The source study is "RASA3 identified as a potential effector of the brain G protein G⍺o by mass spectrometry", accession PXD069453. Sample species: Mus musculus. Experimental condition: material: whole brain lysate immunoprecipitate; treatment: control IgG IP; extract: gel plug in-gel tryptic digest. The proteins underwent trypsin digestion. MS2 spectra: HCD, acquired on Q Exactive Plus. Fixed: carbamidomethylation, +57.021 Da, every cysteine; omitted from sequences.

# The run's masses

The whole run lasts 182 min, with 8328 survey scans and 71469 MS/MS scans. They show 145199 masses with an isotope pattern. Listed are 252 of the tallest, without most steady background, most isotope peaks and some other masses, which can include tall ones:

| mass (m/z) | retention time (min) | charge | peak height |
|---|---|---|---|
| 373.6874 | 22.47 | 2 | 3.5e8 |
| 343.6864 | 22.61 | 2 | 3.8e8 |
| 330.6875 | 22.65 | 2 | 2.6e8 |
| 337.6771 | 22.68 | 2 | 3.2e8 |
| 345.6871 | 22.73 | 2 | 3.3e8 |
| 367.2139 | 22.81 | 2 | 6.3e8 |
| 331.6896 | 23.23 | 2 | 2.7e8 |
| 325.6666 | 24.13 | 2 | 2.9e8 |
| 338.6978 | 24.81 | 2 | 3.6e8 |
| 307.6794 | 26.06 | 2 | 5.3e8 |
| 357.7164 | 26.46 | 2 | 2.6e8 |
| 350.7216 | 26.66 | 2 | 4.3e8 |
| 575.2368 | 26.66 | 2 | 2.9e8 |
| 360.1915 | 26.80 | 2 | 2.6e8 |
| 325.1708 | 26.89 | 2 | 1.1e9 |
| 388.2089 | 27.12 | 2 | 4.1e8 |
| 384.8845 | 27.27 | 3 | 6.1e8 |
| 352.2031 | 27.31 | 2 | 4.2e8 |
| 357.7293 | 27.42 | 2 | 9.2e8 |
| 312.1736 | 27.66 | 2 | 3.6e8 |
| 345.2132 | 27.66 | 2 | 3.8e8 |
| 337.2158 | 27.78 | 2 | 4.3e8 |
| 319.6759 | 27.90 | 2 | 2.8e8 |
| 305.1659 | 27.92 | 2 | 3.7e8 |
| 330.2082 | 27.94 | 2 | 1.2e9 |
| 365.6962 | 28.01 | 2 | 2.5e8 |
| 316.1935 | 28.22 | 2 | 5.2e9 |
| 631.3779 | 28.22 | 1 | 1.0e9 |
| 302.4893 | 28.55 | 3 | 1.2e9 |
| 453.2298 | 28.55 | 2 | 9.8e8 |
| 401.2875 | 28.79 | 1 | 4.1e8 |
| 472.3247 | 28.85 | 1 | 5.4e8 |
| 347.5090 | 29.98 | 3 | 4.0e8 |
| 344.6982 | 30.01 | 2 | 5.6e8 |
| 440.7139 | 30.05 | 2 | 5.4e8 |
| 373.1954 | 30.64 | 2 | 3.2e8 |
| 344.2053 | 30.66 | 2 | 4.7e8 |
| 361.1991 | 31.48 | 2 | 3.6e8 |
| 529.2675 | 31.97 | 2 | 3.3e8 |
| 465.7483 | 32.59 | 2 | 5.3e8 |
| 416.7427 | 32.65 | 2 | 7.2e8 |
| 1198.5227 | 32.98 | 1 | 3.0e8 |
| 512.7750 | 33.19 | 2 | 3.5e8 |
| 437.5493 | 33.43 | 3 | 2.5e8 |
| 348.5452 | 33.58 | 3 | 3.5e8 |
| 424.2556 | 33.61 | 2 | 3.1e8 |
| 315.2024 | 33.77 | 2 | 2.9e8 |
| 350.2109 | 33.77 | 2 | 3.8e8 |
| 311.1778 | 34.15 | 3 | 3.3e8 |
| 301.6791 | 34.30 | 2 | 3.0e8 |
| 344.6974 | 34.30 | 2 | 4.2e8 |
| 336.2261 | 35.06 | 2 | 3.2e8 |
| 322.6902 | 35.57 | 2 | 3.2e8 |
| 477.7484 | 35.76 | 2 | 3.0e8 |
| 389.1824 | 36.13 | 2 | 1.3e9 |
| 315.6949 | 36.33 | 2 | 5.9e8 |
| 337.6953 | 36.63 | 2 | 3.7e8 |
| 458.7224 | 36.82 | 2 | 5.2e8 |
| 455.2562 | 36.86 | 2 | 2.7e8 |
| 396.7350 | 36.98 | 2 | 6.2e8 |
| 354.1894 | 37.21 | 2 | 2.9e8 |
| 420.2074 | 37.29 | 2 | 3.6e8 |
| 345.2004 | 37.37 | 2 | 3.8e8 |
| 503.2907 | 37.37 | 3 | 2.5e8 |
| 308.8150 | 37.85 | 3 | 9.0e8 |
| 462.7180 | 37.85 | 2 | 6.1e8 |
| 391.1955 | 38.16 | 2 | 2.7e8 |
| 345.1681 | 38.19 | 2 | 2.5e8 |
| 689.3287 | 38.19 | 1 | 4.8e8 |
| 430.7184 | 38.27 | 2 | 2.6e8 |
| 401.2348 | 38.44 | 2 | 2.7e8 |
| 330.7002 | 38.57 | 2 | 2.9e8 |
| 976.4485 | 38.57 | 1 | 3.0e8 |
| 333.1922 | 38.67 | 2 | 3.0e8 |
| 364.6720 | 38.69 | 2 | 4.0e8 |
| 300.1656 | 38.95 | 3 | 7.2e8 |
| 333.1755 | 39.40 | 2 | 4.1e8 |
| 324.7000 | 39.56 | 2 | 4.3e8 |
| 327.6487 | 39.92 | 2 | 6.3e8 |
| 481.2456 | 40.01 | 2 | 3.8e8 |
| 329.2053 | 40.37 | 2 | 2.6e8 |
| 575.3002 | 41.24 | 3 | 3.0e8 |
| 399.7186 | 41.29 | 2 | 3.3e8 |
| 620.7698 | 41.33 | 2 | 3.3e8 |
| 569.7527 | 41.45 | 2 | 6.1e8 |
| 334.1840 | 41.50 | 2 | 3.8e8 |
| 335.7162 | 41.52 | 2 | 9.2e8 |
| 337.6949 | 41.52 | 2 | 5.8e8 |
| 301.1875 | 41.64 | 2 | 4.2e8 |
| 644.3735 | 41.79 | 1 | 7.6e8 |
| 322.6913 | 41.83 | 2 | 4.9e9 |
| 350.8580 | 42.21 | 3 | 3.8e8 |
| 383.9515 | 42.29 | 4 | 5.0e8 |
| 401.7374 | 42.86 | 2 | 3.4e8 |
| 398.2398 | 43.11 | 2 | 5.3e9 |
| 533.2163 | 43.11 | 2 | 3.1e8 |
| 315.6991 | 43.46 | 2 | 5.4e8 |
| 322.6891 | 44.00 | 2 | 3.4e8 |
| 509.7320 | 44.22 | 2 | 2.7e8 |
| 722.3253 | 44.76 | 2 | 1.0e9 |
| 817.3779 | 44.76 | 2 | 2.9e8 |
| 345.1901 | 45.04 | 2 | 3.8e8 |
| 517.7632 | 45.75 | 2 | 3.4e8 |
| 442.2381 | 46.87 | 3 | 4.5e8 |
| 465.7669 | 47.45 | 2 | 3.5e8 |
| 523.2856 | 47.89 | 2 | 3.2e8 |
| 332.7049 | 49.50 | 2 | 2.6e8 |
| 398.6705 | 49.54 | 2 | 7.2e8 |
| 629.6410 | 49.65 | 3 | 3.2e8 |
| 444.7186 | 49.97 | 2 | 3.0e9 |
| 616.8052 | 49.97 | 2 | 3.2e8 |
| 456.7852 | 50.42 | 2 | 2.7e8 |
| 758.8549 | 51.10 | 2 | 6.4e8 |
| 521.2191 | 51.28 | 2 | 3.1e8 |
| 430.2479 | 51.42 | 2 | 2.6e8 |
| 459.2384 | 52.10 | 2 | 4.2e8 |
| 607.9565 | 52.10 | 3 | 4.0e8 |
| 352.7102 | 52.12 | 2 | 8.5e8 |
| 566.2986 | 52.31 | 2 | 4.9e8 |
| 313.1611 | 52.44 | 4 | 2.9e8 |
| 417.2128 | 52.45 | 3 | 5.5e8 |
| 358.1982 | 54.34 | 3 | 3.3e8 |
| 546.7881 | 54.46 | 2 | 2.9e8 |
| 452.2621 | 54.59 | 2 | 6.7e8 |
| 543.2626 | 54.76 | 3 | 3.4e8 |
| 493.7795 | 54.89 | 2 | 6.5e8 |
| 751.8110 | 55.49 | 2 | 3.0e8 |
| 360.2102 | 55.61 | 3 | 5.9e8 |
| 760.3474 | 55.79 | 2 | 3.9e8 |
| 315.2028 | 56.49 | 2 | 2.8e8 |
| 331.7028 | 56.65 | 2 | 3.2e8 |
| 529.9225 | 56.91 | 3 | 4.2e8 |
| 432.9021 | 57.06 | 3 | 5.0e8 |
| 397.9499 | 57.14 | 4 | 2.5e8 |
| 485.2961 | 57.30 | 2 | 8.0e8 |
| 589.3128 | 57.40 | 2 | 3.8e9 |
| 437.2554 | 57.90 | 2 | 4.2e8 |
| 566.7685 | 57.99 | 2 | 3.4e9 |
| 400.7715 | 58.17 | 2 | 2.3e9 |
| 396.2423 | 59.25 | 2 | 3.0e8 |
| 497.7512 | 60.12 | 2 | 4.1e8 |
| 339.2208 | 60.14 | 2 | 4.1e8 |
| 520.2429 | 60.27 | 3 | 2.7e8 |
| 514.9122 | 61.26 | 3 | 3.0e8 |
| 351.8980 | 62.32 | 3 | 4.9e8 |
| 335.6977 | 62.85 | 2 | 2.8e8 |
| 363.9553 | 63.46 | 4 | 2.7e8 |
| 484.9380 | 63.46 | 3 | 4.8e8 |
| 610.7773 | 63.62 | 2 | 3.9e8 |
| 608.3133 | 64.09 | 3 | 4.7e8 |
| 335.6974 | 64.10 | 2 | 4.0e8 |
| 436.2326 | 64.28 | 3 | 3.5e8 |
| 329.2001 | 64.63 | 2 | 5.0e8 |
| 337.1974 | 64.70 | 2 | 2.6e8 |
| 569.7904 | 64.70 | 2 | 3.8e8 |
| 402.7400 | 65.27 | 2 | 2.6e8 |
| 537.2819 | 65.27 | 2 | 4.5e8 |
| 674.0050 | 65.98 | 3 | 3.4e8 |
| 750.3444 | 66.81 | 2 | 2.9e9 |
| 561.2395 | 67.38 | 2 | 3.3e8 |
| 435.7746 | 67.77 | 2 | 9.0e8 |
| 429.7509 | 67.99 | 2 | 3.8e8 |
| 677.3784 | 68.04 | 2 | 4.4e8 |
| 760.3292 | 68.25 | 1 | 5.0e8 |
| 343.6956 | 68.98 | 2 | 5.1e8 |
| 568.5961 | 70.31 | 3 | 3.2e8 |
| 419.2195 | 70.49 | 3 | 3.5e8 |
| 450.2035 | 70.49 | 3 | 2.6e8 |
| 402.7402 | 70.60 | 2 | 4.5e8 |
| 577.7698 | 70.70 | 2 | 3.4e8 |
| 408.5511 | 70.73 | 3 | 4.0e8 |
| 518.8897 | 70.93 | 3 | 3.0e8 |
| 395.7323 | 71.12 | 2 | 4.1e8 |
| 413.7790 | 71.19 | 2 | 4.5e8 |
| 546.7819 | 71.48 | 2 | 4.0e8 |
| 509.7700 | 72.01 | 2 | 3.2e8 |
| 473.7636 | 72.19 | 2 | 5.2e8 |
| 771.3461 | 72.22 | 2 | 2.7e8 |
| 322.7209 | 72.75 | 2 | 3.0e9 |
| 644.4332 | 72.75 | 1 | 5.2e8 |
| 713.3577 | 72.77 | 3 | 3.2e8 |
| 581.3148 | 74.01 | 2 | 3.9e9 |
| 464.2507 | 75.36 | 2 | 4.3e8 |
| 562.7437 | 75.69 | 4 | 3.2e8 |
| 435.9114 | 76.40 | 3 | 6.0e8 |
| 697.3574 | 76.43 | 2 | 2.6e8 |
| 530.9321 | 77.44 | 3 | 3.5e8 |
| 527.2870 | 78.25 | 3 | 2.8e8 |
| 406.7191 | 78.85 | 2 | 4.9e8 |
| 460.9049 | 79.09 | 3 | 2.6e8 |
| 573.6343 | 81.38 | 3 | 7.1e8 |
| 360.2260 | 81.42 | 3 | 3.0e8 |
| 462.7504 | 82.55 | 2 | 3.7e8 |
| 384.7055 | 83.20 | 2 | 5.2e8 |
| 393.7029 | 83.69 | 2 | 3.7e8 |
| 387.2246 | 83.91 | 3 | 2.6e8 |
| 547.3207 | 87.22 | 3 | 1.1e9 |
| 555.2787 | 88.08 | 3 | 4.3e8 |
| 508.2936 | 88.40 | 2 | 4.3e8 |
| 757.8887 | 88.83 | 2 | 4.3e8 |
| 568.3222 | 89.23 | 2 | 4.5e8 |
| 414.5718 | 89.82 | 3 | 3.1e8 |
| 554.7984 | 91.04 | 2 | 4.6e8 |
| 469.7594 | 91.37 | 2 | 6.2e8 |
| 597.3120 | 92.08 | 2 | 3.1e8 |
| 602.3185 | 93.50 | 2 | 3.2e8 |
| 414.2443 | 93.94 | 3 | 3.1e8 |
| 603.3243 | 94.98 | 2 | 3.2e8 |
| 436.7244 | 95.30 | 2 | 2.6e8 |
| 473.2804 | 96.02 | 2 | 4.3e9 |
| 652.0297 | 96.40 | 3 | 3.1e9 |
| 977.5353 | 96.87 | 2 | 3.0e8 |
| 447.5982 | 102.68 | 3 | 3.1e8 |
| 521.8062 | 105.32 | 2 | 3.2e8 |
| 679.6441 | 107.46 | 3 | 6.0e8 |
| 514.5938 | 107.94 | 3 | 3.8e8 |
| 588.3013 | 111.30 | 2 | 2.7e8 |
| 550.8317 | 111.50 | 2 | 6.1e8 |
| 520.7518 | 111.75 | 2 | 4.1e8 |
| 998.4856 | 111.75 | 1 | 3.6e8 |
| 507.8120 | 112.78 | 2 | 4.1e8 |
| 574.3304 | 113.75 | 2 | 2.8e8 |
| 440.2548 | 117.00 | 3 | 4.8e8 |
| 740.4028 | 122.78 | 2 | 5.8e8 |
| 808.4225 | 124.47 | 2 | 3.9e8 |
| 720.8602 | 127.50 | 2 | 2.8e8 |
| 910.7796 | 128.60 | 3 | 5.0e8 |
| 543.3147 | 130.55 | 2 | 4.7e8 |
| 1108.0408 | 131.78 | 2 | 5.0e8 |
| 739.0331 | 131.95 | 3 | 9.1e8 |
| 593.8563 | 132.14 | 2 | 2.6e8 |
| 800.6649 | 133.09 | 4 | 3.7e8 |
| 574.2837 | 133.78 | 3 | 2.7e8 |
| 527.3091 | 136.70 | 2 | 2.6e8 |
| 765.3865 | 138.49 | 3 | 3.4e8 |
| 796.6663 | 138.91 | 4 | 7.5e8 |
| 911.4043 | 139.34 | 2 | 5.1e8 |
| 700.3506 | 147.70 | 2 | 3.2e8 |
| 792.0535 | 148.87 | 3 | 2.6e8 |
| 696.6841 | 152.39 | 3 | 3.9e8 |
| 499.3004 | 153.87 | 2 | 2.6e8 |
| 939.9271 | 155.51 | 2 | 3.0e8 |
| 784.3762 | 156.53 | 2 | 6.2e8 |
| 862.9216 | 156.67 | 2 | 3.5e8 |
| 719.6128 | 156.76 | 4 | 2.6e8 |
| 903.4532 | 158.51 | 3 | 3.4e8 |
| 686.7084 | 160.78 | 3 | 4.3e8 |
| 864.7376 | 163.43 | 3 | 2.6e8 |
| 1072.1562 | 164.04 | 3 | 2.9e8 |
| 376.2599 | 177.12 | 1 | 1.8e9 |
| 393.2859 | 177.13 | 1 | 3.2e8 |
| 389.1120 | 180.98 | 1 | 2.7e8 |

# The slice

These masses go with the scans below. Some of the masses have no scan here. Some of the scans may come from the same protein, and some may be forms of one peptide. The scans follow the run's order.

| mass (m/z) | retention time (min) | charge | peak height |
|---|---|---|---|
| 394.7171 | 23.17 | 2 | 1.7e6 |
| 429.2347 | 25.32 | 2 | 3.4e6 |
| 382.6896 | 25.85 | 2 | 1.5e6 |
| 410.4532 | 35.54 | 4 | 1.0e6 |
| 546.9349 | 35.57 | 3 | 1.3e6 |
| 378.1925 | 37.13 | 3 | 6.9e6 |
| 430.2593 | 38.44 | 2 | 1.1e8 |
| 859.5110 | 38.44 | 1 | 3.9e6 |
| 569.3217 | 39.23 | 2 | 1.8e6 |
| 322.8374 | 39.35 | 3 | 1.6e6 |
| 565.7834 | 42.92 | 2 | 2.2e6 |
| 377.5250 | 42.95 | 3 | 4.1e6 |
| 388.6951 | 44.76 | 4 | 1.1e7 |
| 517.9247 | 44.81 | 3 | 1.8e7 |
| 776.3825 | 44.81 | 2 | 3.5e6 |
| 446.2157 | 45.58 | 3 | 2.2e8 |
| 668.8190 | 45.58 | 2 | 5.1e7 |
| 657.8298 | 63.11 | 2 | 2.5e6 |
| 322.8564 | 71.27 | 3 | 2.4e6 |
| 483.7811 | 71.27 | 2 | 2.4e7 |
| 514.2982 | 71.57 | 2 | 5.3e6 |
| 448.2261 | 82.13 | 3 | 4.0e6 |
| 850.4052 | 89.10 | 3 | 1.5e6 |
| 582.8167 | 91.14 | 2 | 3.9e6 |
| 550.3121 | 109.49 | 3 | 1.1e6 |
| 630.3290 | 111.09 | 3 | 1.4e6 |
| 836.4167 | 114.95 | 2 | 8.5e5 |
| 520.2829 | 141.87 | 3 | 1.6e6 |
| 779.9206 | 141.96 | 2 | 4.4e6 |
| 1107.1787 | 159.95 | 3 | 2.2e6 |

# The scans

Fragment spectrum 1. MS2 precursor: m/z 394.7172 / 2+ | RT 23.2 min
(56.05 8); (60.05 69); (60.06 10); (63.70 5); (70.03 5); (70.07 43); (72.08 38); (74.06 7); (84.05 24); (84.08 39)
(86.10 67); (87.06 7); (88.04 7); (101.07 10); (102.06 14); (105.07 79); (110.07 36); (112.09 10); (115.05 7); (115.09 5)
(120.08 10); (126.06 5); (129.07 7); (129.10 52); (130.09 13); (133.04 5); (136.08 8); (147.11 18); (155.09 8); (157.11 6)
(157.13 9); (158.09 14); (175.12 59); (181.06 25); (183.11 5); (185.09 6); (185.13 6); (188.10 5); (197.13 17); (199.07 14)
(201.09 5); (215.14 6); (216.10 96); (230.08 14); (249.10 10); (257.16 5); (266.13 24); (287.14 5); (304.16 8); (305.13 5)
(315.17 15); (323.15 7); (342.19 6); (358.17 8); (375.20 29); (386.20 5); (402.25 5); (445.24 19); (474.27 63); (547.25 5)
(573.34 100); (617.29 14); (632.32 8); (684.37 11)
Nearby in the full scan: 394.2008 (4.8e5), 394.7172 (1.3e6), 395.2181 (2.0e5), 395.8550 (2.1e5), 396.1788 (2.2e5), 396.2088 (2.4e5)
Match: SQVVAER (firm, 98%)
Identified fragments: 573.34 y5 | 216.10 b2 | 60.05 a1 | 474.27 y4 | 175.12 y1 | 72.08 Imm-V | 375.20 y3 | 84.05 Imm-E-18 | 315.17 b3 | 158.09 y1-17 | 199.07 b2-17 | 102.06 Imm-E | 684.37 y6-17 | 101.07 Imm-Q | 112.09 Imm-R-17 | 358.17 y3-17 | 304.16 y2 | 342.19 y6-18^2 | 157.11 y1-18 | 201.09 int(AE) | 386.20 prec-17^2 | 287.14 y2-17 | 188.10 a2

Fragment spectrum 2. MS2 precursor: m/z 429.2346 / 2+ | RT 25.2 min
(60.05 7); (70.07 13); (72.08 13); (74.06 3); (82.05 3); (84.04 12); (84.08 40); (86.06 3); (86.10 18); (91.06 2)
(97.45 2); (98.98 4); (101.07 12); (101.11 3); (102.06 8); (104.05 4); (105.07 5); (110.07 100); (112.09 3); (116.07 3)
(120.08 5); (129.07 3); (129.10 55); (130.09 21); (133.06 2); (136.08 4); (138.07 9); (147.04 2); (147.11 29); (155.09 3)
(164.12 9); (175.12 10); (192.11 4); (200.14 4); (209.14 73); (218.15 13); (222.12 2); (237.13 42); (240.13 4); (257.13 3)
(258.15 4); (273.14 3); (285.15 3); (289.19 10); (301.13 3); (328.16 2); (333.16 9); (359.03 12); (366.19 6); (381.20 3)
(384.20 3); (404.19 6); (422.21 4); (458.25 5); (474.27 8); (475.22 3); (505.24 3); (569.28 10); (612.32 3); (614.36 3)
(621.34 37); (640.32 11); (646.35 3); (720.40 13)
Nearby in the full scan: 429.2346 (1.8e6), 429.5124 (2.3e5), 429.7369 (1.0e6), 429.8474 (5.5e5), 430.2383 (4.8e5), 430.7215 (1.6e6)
Match: HVFGQAAK (firm, 99%)
Identified fragments: 110.07 Imm-H | 209.14 a2 | 129.10 y1-18 | 237.13 b2 | 84.08 Imm-K-17 | 621.34 y6 | 147.11 y1 | 130.09 y1-17 | 72.08 Imm-V | 720.40 y7 | 218.15 y2 | 84.04 Imm-Q-17 | 101.07 Imm-Q | 640.32 b6 | 289.19 y3 | 569.28 b5 | 333.16 int(FGQ) | 474.27 y5 | 404.19 int(FGQA) | 366.19 b3-18 | 120.08 Imm-F | 200.14 y2-18 | 257.13 int(GQA) | 285.15 b5^2 | 101.11 Imm-K | 384.20 b3 | 328.16 int(GQAA)

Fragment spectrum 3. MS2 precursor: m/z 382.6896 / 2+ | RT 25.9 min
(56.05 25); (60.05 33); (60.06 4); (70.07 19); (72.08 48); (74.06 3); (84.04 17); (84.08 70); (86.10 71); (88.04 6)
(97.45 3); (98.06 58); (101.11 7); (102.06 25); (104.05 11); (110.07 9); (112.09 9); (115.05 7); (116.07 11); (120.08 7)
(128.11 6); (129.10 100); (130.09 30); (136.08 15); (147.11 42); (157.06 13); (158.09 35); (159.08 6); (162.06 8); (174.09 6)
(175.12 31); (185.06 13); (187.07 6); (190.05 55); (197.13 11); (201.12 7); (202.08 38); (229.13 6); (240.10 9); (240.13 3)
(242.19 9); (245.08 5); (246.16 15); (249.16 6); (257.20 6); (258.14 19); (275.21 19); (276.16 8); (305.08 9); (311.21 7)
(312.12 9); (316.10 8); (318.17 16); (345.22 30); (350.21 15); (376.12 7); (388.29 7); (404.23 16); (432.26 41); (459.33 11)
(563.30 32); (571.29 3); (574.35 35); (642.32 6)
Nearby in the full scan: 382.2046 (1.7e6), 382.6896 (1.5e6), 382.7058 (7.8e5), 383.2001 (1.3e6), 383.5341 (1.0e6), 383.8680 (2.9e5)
Match: SNMSVAR (firm, 98%)
Identified fragments: 72.08 Imm-V | 432.26 y4 | 202.08 b2 | 158.09 y1-17 | 60.05 a1 | 563.30 y5 | 175.12 y1 | 345.22 y3 | 258.14 int(SVA) | 246.16 y2 | 185.06 b2-17 | 104.05 Imm-M | 112.09 Imm-R-17 | 316.10 b3-17 | 229.13 y2-17 | 174.09 a2 | 240.13 int(SVA-18)

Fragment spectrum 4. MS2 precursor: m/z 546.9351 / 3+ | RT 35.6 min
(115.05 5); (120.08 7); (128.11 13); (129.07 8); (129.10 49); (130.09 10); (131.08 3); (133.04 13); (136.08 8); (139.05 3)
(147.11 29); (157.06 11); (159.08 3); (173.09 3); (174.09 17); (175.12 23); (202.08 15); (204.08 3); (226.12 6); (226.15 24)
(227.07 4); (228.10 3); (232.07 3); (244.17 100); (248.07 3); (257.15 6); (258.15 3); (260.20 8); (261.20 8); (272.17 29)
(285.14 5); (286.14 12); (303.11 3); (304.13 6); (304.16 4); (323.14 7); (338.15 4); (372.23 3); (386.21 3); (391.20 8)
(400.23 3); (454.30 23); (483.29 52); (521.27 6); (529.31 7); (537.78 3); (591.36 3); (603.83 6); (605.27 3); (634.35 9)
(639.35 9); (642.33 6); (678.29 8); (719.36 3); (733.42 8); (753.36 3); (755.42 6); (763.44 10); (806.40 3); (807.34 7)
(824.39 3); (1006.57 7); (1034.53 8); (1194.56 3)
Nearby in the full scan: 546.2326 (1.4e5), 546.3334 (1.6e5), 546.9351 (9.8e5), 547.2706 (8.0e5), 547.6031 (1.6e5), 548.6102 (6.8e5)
Match: NSCAAEDKATHPLPK (firm, 99%)
Identified fragments: 244.17 y2 | 129.10 y1-18 | 147.11 y1 | 226.15 y2-18 | 454.30 y4 | 174.09 a2 | 202.08 b2 | 133.04 Imm-C(cam) | 763.44 y7 | 130.09 y1-17 | 639.35 y12^2 | 1006.57 y9 | 603.83 y11^2 | 303.11 int(CAA) | 719.36 y13^2 | 591.36 y5

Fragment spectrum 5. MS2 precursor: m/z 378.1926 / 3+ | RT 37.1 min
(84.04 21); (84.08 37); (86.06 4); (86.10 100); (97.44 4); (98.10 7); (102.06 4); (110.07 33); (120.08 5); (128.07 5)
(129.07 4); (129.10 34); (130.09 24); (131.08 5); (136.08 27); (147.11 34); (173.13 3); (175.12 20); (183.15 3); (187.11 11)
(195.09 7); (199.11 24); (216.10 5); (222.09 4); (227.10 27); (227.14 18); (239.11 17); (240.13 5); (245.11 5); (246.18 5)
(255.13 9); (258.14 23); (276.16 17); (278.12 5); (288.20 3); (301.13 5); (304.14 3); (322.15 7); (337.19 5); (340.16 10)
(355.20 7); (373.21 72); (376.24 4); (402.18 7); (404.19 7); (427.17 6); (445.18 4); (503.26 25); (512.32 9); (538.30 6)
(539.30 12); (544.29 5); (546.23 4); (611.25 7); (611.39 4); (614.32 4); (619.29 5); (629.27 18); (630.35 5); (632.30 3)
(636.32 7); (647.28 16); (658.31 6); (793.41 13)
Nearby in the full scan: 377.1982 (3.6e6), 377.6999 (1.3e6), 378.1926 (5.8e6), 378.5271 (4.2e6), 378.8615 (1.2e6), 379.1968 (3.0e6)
Match: TTHYGSLPQ[+0.9840]K (firm, 99%)
Identified fragments: 86.10 Imm-L/I | 373.21 y3 | 84.08 Imm-K-17 | 129.10 y1-18 | 147.11 y1 | 110.07 Imm-H | 227.10 int(PQ[+0.9840]) | 136.08 Imm-Y | 130.09 y1-17 | 199.11 int(PQ[+0.9840]-28) | 258.14 y2-18 | 629.27 b6-18 | 276.16 y2 | 239.11 int(TH) | 647.28 b6 | 793.41 y7 | 187.11 y3^2 | 340.16 b3 | 355.20 y3-18 | 402.18 int(THY) | 322.15 b3-18 | 301.13 int(HY) | 619.29 a6 | 630.35 y6 | 445.18 int(HYGS)

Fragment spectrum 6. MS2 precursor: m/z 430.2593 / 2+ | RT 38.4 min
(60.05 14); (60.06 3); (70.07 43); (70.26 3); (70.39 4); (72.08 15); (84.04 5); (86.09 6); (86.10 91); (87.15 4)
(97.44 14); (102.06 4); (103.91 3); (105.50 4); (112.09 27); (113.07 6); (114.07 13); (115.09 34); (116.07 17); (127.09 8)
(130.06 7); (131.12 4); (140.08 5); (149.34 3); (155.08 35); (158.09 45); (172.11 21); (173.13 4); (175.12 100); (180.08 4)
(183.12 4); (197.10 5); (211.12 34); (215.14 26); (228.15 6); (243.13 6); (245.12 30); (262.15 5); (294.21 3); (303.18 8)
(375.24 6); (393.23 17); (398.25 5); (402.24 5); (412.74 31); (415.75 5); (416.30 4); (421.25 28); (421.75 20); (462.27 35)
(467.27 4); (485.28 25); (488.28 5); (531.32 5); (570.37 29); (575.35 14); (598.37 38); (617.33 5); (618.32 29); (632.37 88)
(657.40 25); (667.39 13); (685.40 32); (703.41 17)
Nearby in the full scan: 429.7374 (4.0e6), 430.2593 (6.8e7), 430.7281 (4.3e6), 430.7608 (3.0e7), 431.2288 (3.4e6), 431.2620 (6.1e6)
Match: GR[+14.0157]GLSLSR (good, 90%)
Identified fragments: 175.12 y1 | 86.10 Imm-L/I | 632.37 y6 | 158.09 y1-17 | 598.37 b6 | 462.27 y4 | 211.12 b2-17 | 685.40 b7 | 245.12 y2-17 | 570.37 a6 | 421.25 prec-18^2 | 112.09 Imm-R-17 | 485.28 b5 | 657.40 a7 | 421.75 prec-17^2 | 393.23 y7-17^2 | 575.35 y5 | 60.05 Imm-S | 667.39 b7-18 | 375.24 y3 | 228.15 b2 | 262.15 y2 | 398.25 b4 | 467.27 b5-18

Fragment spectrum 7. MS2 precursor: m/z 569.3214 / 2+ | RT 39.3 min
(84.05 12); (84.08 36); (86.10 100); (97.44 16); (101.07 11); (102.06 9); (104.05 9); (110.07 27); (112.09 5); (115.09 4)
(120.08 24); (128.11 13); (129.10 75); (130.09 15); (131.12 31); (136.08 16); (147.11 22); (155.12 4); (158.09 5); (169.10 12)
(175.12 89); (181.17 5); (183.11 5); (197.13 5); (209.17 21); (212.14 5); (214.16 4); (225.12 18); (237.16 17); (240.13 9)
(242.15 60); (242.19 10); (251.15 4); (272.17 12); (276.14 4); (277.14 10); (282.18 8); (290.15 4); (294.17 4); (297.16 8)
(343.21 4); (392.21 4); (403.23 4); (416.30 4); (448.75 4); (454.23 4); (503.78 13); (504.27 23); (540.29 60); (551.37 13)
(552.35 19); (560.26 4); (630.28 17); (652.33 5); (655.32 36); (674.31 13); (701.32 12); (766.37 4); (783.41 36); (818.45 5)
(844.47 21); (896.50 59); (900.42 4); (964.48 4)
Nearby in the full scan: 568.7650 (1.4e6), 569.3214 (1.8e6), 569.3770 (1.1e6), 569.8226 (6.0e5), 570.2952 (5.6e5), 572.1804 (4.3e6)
Match: IQLKDHIDR (firm, 99%)
Identified fragments: 86.10 Imm-L/I | 175.12 y1 | 242.15 b2 | 540.29 y4 | 896.50 y7 | 84.08 Imm-K-17 | 655.32 y5 | 783.41 y6 | 110.07 Imm-H | 504.27 y8-17^2 | 225.12 b2-17 | 503.78 y8-18^2 | 84.05 Imm-Q-17 | 101.07 Imm-Q | 242.19 int(LK) | 158.09 y1-17 | 112.09 Imm-R-17 | 448.75 y7^2 | 290.15 y2 | 214.16 a2 | 251.15 int(HI) | 403.23 y3 | 392.21 y6^2

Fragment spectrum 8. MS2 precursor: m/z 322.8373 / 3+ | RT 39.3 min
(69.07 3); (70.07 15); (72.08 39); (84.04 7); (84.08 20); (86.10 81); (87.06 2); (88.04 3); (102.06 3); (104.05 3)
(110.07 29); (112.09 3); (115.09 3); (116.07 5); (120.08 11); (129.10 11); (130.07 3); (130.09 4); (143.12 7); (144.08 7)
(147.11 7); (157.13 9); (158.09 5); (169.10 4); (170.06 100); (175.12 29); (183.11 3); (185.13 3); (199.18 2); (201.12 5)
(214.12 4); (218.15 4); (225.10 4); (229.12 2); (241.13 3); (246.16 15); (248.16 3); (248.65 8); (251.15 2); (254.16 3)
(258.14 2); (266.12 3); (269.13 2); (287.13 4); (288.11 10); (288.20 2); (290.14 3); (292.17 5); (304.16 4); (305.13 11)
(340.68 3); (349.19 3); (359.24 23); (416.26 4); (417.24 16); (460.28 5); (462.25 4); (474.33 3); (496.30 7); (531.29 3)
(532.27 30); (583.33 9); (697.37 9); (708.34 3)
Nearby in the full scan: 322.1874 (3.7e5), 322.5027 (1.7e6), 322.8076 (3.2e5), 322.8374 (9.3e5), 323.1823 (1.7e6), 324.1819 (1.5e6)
Match: no reliable match

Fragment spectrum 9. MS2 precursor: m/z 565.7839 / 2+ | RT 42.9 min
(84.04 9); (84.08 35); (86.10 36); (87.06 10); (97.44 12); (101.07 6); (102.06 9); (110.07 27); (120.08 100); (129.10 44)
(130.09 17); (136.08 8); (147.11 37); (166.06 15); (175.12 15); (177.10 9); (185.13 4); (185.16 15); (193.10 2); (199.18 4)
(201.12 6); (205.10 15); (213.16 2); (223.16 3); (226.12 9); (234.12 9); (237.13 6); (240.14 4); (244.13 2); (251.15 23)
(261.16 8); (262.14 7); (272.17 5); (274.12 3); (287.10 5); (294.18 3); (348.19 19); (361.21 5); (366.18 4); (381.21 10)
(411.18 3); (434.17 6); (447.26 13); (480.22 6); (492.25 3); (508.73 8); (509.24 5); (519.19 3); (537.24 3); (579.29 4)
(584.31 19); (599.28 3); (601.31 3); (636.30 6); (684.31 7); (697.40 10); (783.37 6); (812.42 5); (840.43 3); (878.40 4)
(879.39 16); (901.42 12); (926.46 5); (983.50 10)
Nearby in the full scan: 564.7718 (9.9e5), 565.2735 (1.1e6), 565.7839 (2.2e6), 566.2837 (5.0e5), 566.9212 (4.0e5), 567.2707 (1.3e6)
Match: FGNDLHVSNK (firm, 99%)
Identified fragments: 120.08 Imm-F | 129.10 y1-18 | 147.11 y1 | 86.10 Imm-L/I | 84.08 Imm-K-17 | 110.07 Imm-H | 251.15 int(LH) | 348.19 y3 | 584.31 y5 | 130.09 y1-17 | 205.10 b2 | 447.26 y4 | 87.06 Imm-N | 983.50 y9 | 697.40 y6 | 177.10 a2 | 261.16 y2 | 684.31 b6 | 237.13 int(HV) | 434.17 b4 | 783.37 b7 | 480.22 int(NDLH) | 926.46 y8 | 287.10 int(GND) | 812.42 y7 | 366.18 int(DLH) | 223.16 int(LH-28) | 492.25 y9^2 | 244.13 y2-17

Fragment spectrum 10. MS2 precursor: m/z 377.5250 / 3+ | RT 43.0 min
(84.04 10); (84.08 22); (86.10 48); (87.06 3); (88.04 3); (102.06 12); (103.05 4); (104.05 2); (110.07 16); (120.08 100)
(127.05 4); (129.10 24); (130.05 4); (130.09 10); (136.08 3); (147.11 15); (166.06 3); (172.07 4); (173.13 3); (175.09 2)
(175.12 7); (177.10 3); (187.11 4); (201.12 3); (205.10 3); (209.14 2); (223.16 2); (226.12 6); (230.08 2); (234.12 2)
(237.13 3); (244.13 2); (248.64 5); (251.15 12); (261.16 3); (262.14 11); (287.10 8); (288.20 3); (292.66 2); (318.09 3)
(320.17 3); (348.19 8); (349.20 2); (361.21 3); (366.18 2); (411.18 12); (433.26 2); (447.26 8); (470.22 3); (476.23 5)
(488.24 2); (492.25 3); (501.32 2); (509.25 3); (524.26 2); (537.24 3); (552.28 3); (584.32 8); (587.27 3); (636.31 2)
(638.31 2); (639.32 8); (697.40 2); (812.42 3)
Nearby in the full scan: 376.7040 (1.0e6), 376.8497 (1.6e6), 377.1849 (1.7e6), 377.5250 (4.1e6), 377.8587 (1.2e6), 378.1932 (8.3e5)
Same neutral mass as scan 9, in a different charge state and at about the same time. Shared peaks include that scan's y1, y2, y3, y4, y5, y6, y7 and y9^2.
Match: FGNDLHVSNK (firm, 99%)
Identified fragments: 120.08 Imm-F | 86.10 Imm-L/I | 129.10 y1-18 | 84.08 Imm-K-17 | 110.07 Imm-H | 147.11 y1 | 251.15 int(LH) | 130.09 y1-17 | 447.26 y4 | 287.10 int(GND) | 348.19 y3 | 584.32 y5 | 172.07 int(GN) | 187.11 int(VS) | 492.25 y9^2 | 87.06 Imm-N | 177.10 a2 | 261.16 y2 | 237.13 int(HV) | 812.42 y7 | 88.04 Imm-D | 205.10 b2 | 292.66 y5^2 | 230.08 int(ND) | 244.13 y2-17 | 349.20 y6^2 | 366.18 int(DLH) | 697.40 y6 | 223.16 int(LH-28) | 209.14 int(HV-28)

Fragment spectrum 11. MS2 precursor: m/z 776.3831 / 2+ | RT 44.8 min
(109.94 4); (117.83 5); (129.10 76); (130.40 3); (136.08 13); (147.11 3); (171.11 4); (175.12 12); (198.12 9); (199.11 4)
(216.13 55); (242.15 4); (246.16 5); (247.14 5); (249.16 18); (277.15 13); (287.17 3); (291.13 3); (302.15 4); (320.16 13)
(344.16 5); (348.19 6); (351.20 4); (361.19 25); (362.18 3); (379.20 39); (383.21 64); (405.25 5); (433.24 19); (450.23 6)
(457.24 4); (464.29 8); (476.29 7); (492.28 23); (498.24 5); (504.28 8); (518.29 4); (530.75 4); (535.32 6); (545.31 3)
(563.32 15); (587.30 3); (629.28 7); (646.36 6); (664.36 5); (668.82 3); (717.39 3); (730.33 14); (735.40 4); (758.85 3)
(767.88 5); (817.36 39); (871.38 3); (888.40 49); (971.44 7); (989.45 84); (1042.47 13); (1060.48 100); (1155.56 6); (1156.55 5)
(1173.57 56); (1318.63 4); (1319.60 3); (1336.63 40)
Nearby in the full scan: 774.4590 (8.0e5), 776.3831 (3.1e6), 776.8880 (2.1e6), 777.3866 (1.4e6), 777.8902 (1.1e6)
Match: SKYLATASTMDHAR (firm, 99%)
Identified fragments: 1060.48 y10 | 989.45 y9 | 383.21 y3 | 1173.57 y11 | 216.13 b2 | 888.40 y8 | 1336.63 y12 | 379.20 b3 | 817.36 y7 | 361.19 b3-18 | 492.28 b4 | 249.16 int(YL-28) | 563.32 b5 | 730.33 y6 | 277.15 int(YL) | 136.08 Imm-Y | 1042.47 y10-18 | 175.12 y1 | 198.12 b2-18 | 464.29 a4 | 629.28 y5 | 476.29 int(KYLA) | 971.44 y9-18 | 348.19 int(YLA) | 646.36 b6-18 | 1155.56 y11-18 | 535.32 a5 | 246.16 y2 | 1156.55 y11-17 | 498.24 y4 | 767.88 prec-17^2 | 664.36 b6 | 199.11 b2-17 | 1318.63 y12-18 | 530.75 y10^2 | 351.20 a3 | 735.40 b7 | 1319.60 y12-17 | 717.39 b7-18 | 668.82 y12^2 | 545.31 b5-18

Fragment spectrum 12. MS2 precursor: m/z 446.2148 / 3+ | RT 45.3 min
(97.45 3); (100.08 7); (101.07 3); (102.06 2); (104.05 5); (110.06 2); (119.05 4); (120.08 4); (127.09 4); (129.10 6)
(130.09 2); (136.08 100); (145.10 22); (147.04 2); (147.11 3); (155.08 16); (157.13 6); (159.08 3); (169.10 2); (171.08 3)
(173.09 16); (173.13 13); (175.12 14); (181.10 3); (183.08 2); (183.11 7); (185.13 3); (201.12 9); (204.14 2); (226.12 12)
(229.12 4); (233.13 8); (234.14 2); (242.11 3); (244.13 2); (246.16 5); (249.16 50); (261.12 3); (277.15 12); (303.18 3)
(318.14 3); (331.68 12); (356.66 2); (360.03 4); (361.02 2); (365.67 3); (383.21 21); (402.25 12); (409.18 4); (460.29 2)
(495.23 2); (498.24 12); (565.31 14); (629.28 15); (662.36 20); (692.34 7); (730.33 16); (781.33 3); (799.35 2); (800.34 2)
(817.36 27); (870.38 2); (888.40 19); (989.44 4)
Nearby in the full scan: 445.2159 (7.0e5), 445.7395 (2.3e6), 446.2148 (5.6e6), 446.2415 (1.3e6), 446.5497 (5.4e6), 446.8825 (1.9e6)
Relative to scan 11, the neutral mass is about 215.13 Da lighter. The peaks in common include that scan's y2, y3, y4, y5, y6, y7, y8 and y9. Moved by the same mass: that scan's b4 to 277.15 (b2 here).
Match: YLATASTMDHAR (firm, 99%)
Identified fragments: 136.08 Imm-Y | 249.16 a2 | 817.36 y7 | 145.10 int(AT-28) | 383.21 y3 | 888.40 y8 | 730.33 y6 | 155.08 int(AT-18) | 173.09 int(AT) | 629.28 y5 | 175.12 y1 | 226.12 int(ATA-18) | 277.15 b2 | 498.24 y4 | 157.13 int(LA-28) | 246.16 y2 | 104.05 Imm-M | 409.18 y7^2 | 989.44 y9 | 185.13 int(LA) | 365.67 y6^2 | 159.08 int(AS) | 495.23 y9^2 | 870.38 y8-18 | 799.35 y7-18 | 356.66 y6-18^2 | 244.13 int(ATA)

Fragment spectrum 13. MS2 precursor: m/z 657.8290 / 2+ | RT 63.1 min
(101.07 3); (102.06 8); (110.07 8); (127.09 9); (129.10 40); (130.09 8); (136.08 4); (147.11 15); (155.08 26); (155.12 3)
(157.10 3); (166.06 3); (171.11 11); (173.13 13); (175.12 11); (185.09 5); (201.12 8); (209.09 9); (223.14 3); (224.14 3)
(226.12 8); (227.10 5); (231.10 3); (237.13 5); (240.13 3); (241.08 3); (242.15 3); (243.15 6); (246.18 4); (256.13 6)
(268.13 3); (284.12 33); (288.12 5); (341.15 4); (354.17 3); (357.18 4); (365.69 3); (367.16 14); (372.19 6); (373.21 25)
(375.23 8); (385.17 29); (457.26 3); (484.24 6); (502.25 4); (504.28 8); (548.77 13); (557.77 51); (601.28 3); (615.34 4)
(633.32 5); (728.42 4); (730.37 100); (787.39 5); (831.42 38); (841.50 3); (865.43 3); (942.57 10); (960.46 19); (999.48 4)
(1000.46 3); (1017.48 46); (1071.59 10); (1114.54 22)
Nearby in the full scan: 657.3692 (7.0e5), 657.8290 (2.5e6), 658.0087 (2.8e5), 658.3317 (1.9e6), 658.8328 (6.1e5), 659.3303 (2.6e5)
Match: LSPGETPEESLR (firm, 99%)
Identified fragments: 730.37 y6 | 557.77 y10^2 | 1017.48 y9 | 831.42 y7 | 284.12 int(PGE) | 385.17 int(PGET) | 155.08 int(PG) | 1114.54 y10 | 960.46 y8 | 548.77 y10-18^2 | 173.13 a2 | 175.12 y1 | 127.09 int(PG-28) | 209.09 int(PE-18) | 201.12 b2 | 102.06 Imm-E | 375.23 y3 | 504.28 y4 | 484.24 b5 | 227.10 int(PE) | 288.12 int(GET) | 633.32 y5 | 185.09 int(SP) | 999.48 y9-18 | 357.18 y6-17^2 | 365.69 y6^2 | 231.10 int(ET) | 601.28 y11^2 | 157.10 int(SP-28) | 1000.46 y9-17

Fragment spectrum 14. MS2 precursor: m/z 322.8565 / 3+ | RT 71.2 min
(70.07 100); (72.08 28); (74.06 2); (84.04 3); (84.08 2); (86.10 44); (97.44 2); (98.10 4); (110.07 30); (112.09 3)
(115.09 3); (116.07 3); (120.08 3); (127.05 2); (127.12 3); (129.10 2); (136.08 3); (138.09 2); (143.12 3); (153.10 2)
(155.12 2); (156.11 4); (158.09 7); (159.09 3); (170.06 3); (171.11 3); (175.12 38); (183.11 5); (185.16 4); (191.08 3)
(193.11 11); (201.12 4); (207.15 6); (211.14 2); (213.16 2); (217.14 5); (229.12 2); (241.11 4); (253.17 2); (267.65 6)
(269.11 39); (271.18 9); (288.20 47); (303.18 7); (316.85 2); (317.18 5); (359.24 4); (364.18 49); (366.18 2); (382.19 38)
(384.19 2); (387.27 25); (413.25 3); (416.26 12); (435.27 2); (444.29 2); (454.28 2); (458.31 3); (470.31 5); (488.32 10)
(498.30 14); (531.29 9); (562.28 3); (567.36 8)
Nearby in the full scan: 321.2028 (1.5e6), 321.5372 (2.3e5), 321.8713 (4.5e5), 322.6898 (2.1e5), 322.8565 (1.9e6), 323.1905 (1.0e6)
Match: HMLPTVLR (firm, 99%)
Identified fragments: 70.07 Imm-P | 364.18 b3-18 | 288.20 y2 | 86.10 Imm-L/I | 269.11 b2 | 175.12 y1 | 382.19 b3 | 110.07 Imm-H | 72.08 Imm-V | 387.27 y3 | 488.32 y4 | 271.18 y2-17 | 567.36 y5-18 | 158.09 y1-17 | 183.11 int(TV-18) | 317.18 prec-17^3 | 470.31 y4-18 | 241.11 a2 | 201.12 int(TV) | 185.16 int(VL-28) | 562.28 b5-18 | 112.09 Imm-R-17 | 213.16 int(VL) | 74.06 Imm-T | 211.14 int(LP) | 316.85 prec-18^3

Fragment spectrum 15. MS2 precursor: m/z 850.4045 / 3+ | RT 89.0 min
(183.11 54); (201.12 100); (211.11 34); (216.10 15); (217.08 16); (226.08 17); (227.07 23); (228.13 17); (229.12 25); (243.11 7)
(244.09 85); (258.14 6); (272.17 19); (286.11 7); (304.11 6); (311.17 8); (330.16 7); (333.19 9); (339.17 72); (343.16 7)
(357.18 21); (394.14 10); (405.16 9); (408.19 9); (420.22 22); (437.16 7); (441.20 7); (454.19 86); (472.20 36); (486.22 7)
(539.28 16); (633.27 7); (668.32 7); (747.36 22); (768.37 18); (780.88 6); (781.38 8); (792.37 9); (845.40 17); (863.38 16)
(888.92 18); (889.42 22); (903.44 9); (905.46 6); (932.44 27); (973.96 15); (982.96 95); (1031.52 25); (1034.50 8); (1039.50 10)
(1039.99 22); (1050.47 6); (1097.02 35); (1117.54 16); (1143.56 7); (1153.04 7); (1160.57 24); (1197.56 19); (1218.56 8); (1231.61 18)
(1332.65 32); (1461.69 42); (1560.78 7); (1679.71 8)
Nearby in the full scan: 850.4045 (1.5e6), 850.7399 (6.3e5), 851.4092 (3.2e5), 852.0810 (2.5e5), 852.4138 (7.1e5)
Match: EVQDITSSEVETAEQRPTESWK (firm, 99%)
Identified fragments: 201.12 a2 | 982.96 y17^2 | 454.19 b4-18 | 244.09 int(QD) | 339.17 b3-18 | 1461.69 y12 | 472.20 b4 | 1097.02 y19^2 | 211.11 b2-18 | 1332.65 y11 | 932.44 y16^2 | 1031.52 y8 | 229.12 b2 | 1160.57 y9 | 1039.99 y18^2+i | 889.42 y15^2+i | 420.22 y3 | 747.36 y6 | 357.18 b3 | 1231.61 y10 | 888.92 y15^2 | 845.40 y14^2 | 228.13 int(VQ) | 217.08 int(SE) | 216.10 int(QD-28) | 973.96 y17-18^2 | 1039.50 y18^2 | 405.16 int(TSSE) | 333.19 y2 | 781.38 y13^2+i | 343.16 int(VQD) | 330.16 int(DIT) | 668.32 b6-18 | 304.11 int(SSE) | 780.88 y13^2

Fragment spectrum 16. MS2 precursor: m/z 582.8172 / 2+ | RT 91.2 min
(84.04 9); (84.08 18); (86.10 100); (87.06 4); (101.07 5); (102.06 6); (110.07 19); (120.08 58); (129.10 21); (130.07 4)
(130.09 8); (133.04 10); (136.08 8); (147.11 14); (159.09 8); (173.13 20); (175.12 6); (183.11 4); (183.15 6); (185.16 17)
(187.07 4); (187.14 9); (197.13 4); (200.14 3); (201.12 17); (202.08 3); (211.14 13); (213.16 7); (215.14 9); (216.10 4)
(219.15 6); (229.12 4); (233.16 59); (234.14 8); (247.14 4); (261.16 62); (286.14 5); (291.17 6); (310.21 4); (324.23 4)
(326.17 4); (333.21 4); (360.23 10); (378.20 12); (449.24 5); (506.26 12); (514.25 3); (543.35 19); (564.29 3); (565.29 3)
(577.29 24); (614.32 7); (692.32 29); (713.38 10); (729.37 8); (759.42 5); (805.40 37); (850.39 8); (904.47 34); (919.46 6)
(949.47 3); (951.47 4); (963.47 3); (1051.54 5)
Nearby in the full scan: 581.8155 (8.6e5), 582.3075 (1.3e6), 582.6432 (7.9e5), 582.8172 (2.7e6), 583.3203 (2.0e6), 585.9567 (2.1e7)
Match: LFVLDAGASGSK (firm, 99%)
Identified fragments: 86.10 Imm-L/I | 261.16 b2 | 233.16 a2 | 120.08 Imm-F | 805.40 y9 | 904.47 y10 | 692.32 y8 | 577.29 y7 | 129.10 y1-18 | 84.08 Imm-K-17 | 185.16 int(VL-28) | 201.12 int(LD-28) | 147.11 y1 | 506.26 y6 | 378.20 y4 | 360.23 b3 | 234.14 y2 | 130.09 y1-17 | 213.16 int(VL) | 291.17 y3 | 219.15 int(FV-28) | 449.24 y5 | 1051.54 y11 | 216.10 int(GAS) | 229.12 int(LD) | 247.14 int(FV) | 187.07 int(DA)

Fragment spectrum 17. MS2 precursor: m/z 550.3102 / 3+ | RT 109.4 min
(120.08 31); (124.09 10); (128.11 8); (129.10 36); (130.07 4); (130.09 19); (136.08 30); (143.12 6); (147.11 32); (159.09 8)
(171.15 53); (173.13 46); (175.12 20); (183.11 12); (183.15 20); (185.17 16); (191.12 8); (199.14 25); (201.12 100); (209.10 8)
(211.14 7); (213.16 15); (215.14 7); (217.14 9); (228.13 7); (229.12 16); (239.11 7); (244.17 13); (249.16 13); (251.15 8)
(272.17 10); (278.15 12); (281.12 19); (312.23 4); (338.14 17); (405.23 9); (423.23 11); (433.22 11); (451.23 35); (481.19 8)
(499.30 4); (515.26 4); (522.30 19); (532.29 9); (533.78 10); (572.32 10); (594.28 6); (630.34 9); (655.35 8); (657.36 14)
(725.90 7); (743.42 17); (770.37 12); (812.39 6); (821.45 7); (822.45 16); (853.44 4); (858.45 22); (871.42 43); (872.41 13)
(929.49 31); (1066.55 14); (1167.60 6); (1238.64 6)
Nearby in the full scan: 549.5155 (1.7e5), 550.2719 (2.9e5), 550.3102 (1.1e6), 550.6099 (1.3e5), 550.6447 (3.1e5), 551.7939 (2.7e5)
Match: VVLVATHADIMNIPR (firm, 99%)
Identified fragments: 171.15 a2 | 929.49 y8 | 199.14 b2 | 858.45 y7 | 175.12 y1 | 743.42 y6 | 1066.55 y9 | 533.78 y9^2 | 272.17 y2 | 630.34 y5 | 725.90 y13^2 | 1238.64 y11 | 1167.60 y10 | 499.30 y4 | 312.23 b3

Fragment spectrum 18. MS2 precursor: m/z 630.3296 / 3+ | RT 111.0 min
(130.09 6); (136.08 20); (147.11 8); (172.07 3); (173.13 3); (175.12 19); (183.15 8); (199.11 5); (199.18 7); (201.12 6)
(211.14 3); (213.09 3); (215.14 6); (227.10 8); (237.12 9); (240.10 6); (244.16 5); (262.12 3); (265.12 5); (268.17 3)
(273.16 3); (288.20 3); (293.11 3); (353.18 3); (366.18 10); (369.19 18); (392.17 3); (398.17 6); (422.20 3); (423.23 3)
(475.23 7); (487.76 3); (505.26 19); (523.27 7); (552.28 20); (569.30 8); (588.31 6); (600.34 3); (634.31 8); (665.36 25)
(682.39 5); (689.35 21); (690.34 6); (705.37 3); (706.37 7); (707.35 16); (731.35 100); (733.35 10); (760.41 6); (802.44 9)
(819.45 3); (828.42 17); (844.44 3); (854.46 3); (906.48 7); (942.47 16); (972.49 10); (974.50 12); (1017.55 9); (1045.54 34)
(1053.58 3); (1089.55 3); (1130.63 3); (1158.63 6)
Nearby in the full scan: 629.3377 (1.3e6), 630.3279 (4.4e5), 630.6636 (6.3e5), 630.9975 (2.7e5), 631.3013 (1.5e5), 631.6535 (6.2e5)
Match: RPDPGPSPLGAIPELGCR (firm, 99%)
Identified fragments: 731.35 y6 | 1045.54 b11 | 689.35 b7-18 | 505.26 y4 | 175.12 y1 | 369.19 b3 | 707.35 b7 | 974.50 b10 | 972.49 y9 | 366.18 y6^2 | 1017.55 a11 | 227.10 int(PE) | 183.15 int(PL-28) | 634.31 y5 | 523.27 b5 | 1158.63 b12 | 199.11 int(PE-28) | 213.09 int(PD) | 1130.63 a12 | 844.44 y7 | 487.76 b10^2 | 268.17 int(PLG) | 211.14 int(PL) | 392.17 y3

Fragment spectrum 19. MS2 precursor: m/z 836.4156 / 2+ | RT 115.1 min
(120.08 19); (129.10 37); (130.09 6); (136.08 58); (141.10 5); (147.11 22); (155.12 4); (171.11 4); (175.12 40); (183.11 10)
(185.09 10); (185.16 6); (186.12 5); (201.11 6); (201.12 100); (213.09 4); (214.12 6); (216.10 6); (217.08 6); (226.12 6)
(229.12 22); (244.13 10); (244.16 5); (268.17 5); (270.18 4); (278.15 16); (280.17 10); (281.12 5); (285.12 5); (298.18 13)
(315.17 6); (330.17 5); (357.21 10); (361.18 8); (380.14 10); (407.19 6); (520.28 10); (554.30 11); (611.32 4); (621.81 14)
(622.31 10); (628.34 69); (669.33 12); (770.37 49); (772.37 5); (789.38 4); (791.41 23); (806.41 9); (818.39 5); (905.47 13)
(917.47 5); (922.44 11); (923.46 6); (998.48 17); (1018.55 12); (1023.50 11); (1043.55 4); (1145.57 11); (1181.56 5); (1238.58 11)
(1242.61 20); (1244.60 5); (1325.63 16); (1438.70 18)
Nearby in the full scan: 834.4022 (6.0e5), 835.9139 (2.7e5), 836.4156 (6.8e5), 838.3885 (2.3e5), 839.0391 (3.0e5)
Match: unidentified

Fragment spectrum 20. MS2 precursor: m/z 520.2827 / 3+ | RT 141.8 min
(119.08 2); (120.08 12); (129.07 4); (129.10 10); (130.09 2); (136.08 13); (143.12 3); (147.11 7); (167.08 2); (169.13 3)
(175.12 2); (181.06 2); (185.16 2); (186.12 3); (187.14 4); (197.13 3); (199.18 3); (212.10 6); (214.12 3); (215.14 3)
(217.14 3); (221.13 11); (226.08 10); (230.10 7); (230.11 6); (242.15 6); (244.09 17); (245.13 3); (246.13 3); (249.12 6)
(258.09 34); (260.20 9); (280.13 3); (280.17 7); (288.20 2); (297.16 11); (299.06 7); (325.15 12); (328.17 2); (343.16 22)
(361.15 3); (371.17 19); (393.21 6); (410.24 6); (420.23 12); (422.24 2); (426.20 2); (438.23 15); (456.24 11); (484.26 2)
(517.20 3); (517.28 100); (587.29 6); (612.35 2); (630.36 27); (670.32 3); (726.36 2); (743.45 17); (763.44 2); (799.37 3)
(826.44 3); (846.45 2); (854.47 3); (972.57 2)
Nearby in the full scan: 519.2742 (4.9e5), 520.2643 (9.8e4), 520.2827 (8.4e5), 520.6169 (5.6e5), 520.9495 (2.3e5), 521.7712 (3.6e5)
Match: ENVIMTQILPCIK (firm, 99%)
Identified fragments: 517.28 y4 | 258.09 int(PC) | 630.36 y5 | 343.16 b3 | 371.17 int(LPC) | 743.45 y6 | 244.09 b2 | 438.23 b4-18 | 325.15 b3-18 | 420.23 y3 | 456.24 b4 | 129.10 y1-18 | 226.08 b2-18 | 260.20 y2 | 147.11 y1 | 230.10 int(PC-28) | 587.29 b5 | 230.11 int(TQ) | 242.15 int(QI) | 212.10 int(TQ-18) | 186.12 int(NV-28) | 361.15 int(MTQ) | 217.14 int(IM-28) | 799.37 b7-17 | 854.47 y7-17 | 214.12 int(NV) | 245.13 int(IM) | 670.32 b6-18 | 130.09 y1-17 | 484.26 int(ILPC)

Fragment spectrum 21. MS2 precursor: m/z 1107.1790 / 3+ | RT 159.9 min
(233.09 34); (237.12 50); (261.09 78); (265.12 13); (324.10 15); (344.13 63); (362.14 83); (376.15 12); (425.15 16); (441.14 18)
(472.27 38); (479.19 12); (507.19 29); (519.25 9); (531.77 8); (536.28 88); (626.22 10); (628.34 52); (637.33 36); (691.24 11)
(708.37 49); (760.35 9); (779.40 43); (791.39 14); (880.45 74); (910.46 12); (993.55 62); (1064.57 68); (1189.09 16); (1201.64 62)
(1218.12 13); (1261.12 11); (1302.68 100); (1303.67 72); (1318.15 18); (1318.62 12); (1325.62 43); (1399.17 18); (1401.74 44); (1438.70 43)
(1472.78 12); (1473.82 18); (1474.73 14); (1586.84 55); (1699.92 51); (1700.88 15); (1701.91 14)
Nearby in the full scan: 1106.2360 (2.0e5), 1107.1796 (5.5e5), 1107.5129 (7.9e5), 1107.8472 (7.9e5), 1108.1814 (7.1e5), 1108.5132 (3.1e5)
Match: METYCNSGSTDTSSVINAVTHALTAATPYTR (firm, 99%)
Identified fragments: 1302.68 y12 | 536.28 y4 | 362.14 b3 | 261.09 b2 | 880.45 y8 | 1064.57 y10 | 344.13 b3-18 | 1201.64 y11 | 993.55 y9 | 1586.84 y15 | 1699.92 y16 | 237.12 int(TY-28) | 708.37 y6 | 1401.74 y13 | 779.40 y7 | 637.33 y5 | 233.09 a2 | 507.19 b4-18 | 1318.15 y26^2 | 425.15 int(TYC) | 1189.09 y23^2 | 324.10 int(YC) | 265.12 int(TY) | 1472.78 y14 | 1261.12 y25^2 | 519.25 y4-17

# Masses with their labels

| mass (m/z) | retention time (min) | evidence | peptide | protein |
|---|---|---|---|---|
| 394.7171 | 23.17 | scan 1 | SQVVAER | Coro6 |
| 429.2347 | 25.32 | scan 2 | HVFGQAAK | Coro6 |
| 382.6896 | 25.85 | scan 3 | SNMSVAR | Dapk1 |
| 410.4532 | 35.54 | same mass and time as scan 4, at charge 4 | NSCAAEDKATHPLPK | Gatm |
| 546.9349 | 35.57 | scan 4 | NSCAAEDKATHPLPK | Gatm |
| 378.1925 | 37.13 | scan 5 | TTHYGSLPQ[+0.9840]K | Mbp (or a close relative) |
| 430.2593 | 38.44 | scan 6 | GR[+14.0157]GLSLSR | Mbp (or a close relative) |
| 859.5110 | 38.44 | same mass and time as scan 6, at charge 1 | GR[+14.0157]GLSLSR | Mbp (or a close relative) |
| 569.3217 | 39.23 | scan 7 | IQLKDHIDR | Tnik (or a close relative) |
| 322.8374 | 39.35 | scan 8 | not assigned | - |
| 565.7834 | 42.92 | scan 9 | FGNDLHVSNK | Dapk1 |
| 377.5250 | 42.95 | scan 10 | FGNDLHVSNK | Dapk1 |
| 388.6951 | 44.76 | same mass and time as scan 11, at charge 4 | SKYLATASTMDHAR | Mbp (or a close relative) |
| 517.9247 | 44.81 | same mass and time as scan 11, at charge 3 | SKYLATASTMDHAR | Mbp (or a close relative) |
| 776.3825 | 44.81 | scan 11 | SKYLATASTMDHAR | Mbp (or a close relative) |
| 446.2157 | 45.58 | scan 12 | YLATASTMDHAR | Mbp (or a close relative) |
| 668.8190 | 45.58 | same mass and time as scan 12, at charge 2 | YLATASTMDHAR | Mbp (or a close relative) |
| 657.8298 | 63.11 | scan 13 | LSPGETPEESLR | Ppp1r18 |
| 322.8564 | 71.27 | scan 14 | HMLPTVLR | Ppp2r1a |
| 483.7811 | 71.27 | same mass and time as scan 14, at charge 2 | HMLPTVLR | Ppp2r1a |
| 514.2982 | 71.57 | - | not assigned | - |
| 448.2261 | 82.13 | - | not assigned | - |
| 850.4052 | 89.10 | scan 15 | EVQDITSSEVETAEQRPTESWK | Ppp1r18 |
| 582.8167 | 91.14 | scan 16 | LFVLDAGASGSK | Dapk1 |
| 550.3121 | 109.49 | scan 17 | VVLVATHADIMNIPR | Dapk1 |
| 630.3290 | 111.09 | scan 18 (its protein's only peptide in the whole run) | RPDPGPSPLGAIPELGCR | Iqsec1 (rests on one peptide) |
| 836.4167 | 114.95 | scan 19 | not assigned | - |
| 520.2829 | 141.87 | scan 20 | ENVIMTQILPCIK | Ppp2r1a |
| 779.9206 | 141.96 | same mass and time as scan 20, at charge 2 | ENVIMTQILPCIK | Ppp2r1a |
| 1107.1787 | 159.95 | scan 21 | METYCNSGSTDTSSVINAVTHALTAATPYTR | Bdh1 |

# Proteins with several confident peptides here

- Scans 1 and 2: 2 peptides of Coronin-6 (Coro6, Q920M5). These scans cover residues 13-20 and 207-213 of its 471 residues.
- Scans 3, 9, 10, 16 and 17: 4 peptides of Death-associated protein kinase 1 (Dapk1, Q80YE7). These scans cover residues 326-332, 882-896 and 918-939 of its 1442 residues.
- Scans 5, 6, 11 and 12: 4 peptides of Isoform 4 of Myelin basic protein (Mbp, P04370-4). These scans cover residues 11-24, 89-98 and 130-137 of its 195 residues. Each could also come from a close relative.
- Scans 13 and 15: 2 peptides of Phostensin (Ppp1r18, Q8BQ30). These scans cover residues 193-204 and 293-314 of its 594 residues.
- Scans 14 and 20: 2 peptides of Serine/threonine-protein phosphatase 2A 65 kDa regulatory subunit A alpha isoform (Ppp2r1a, Q76MZ3). These scans cover residues 319-331 and 520-527 of its 589 residues.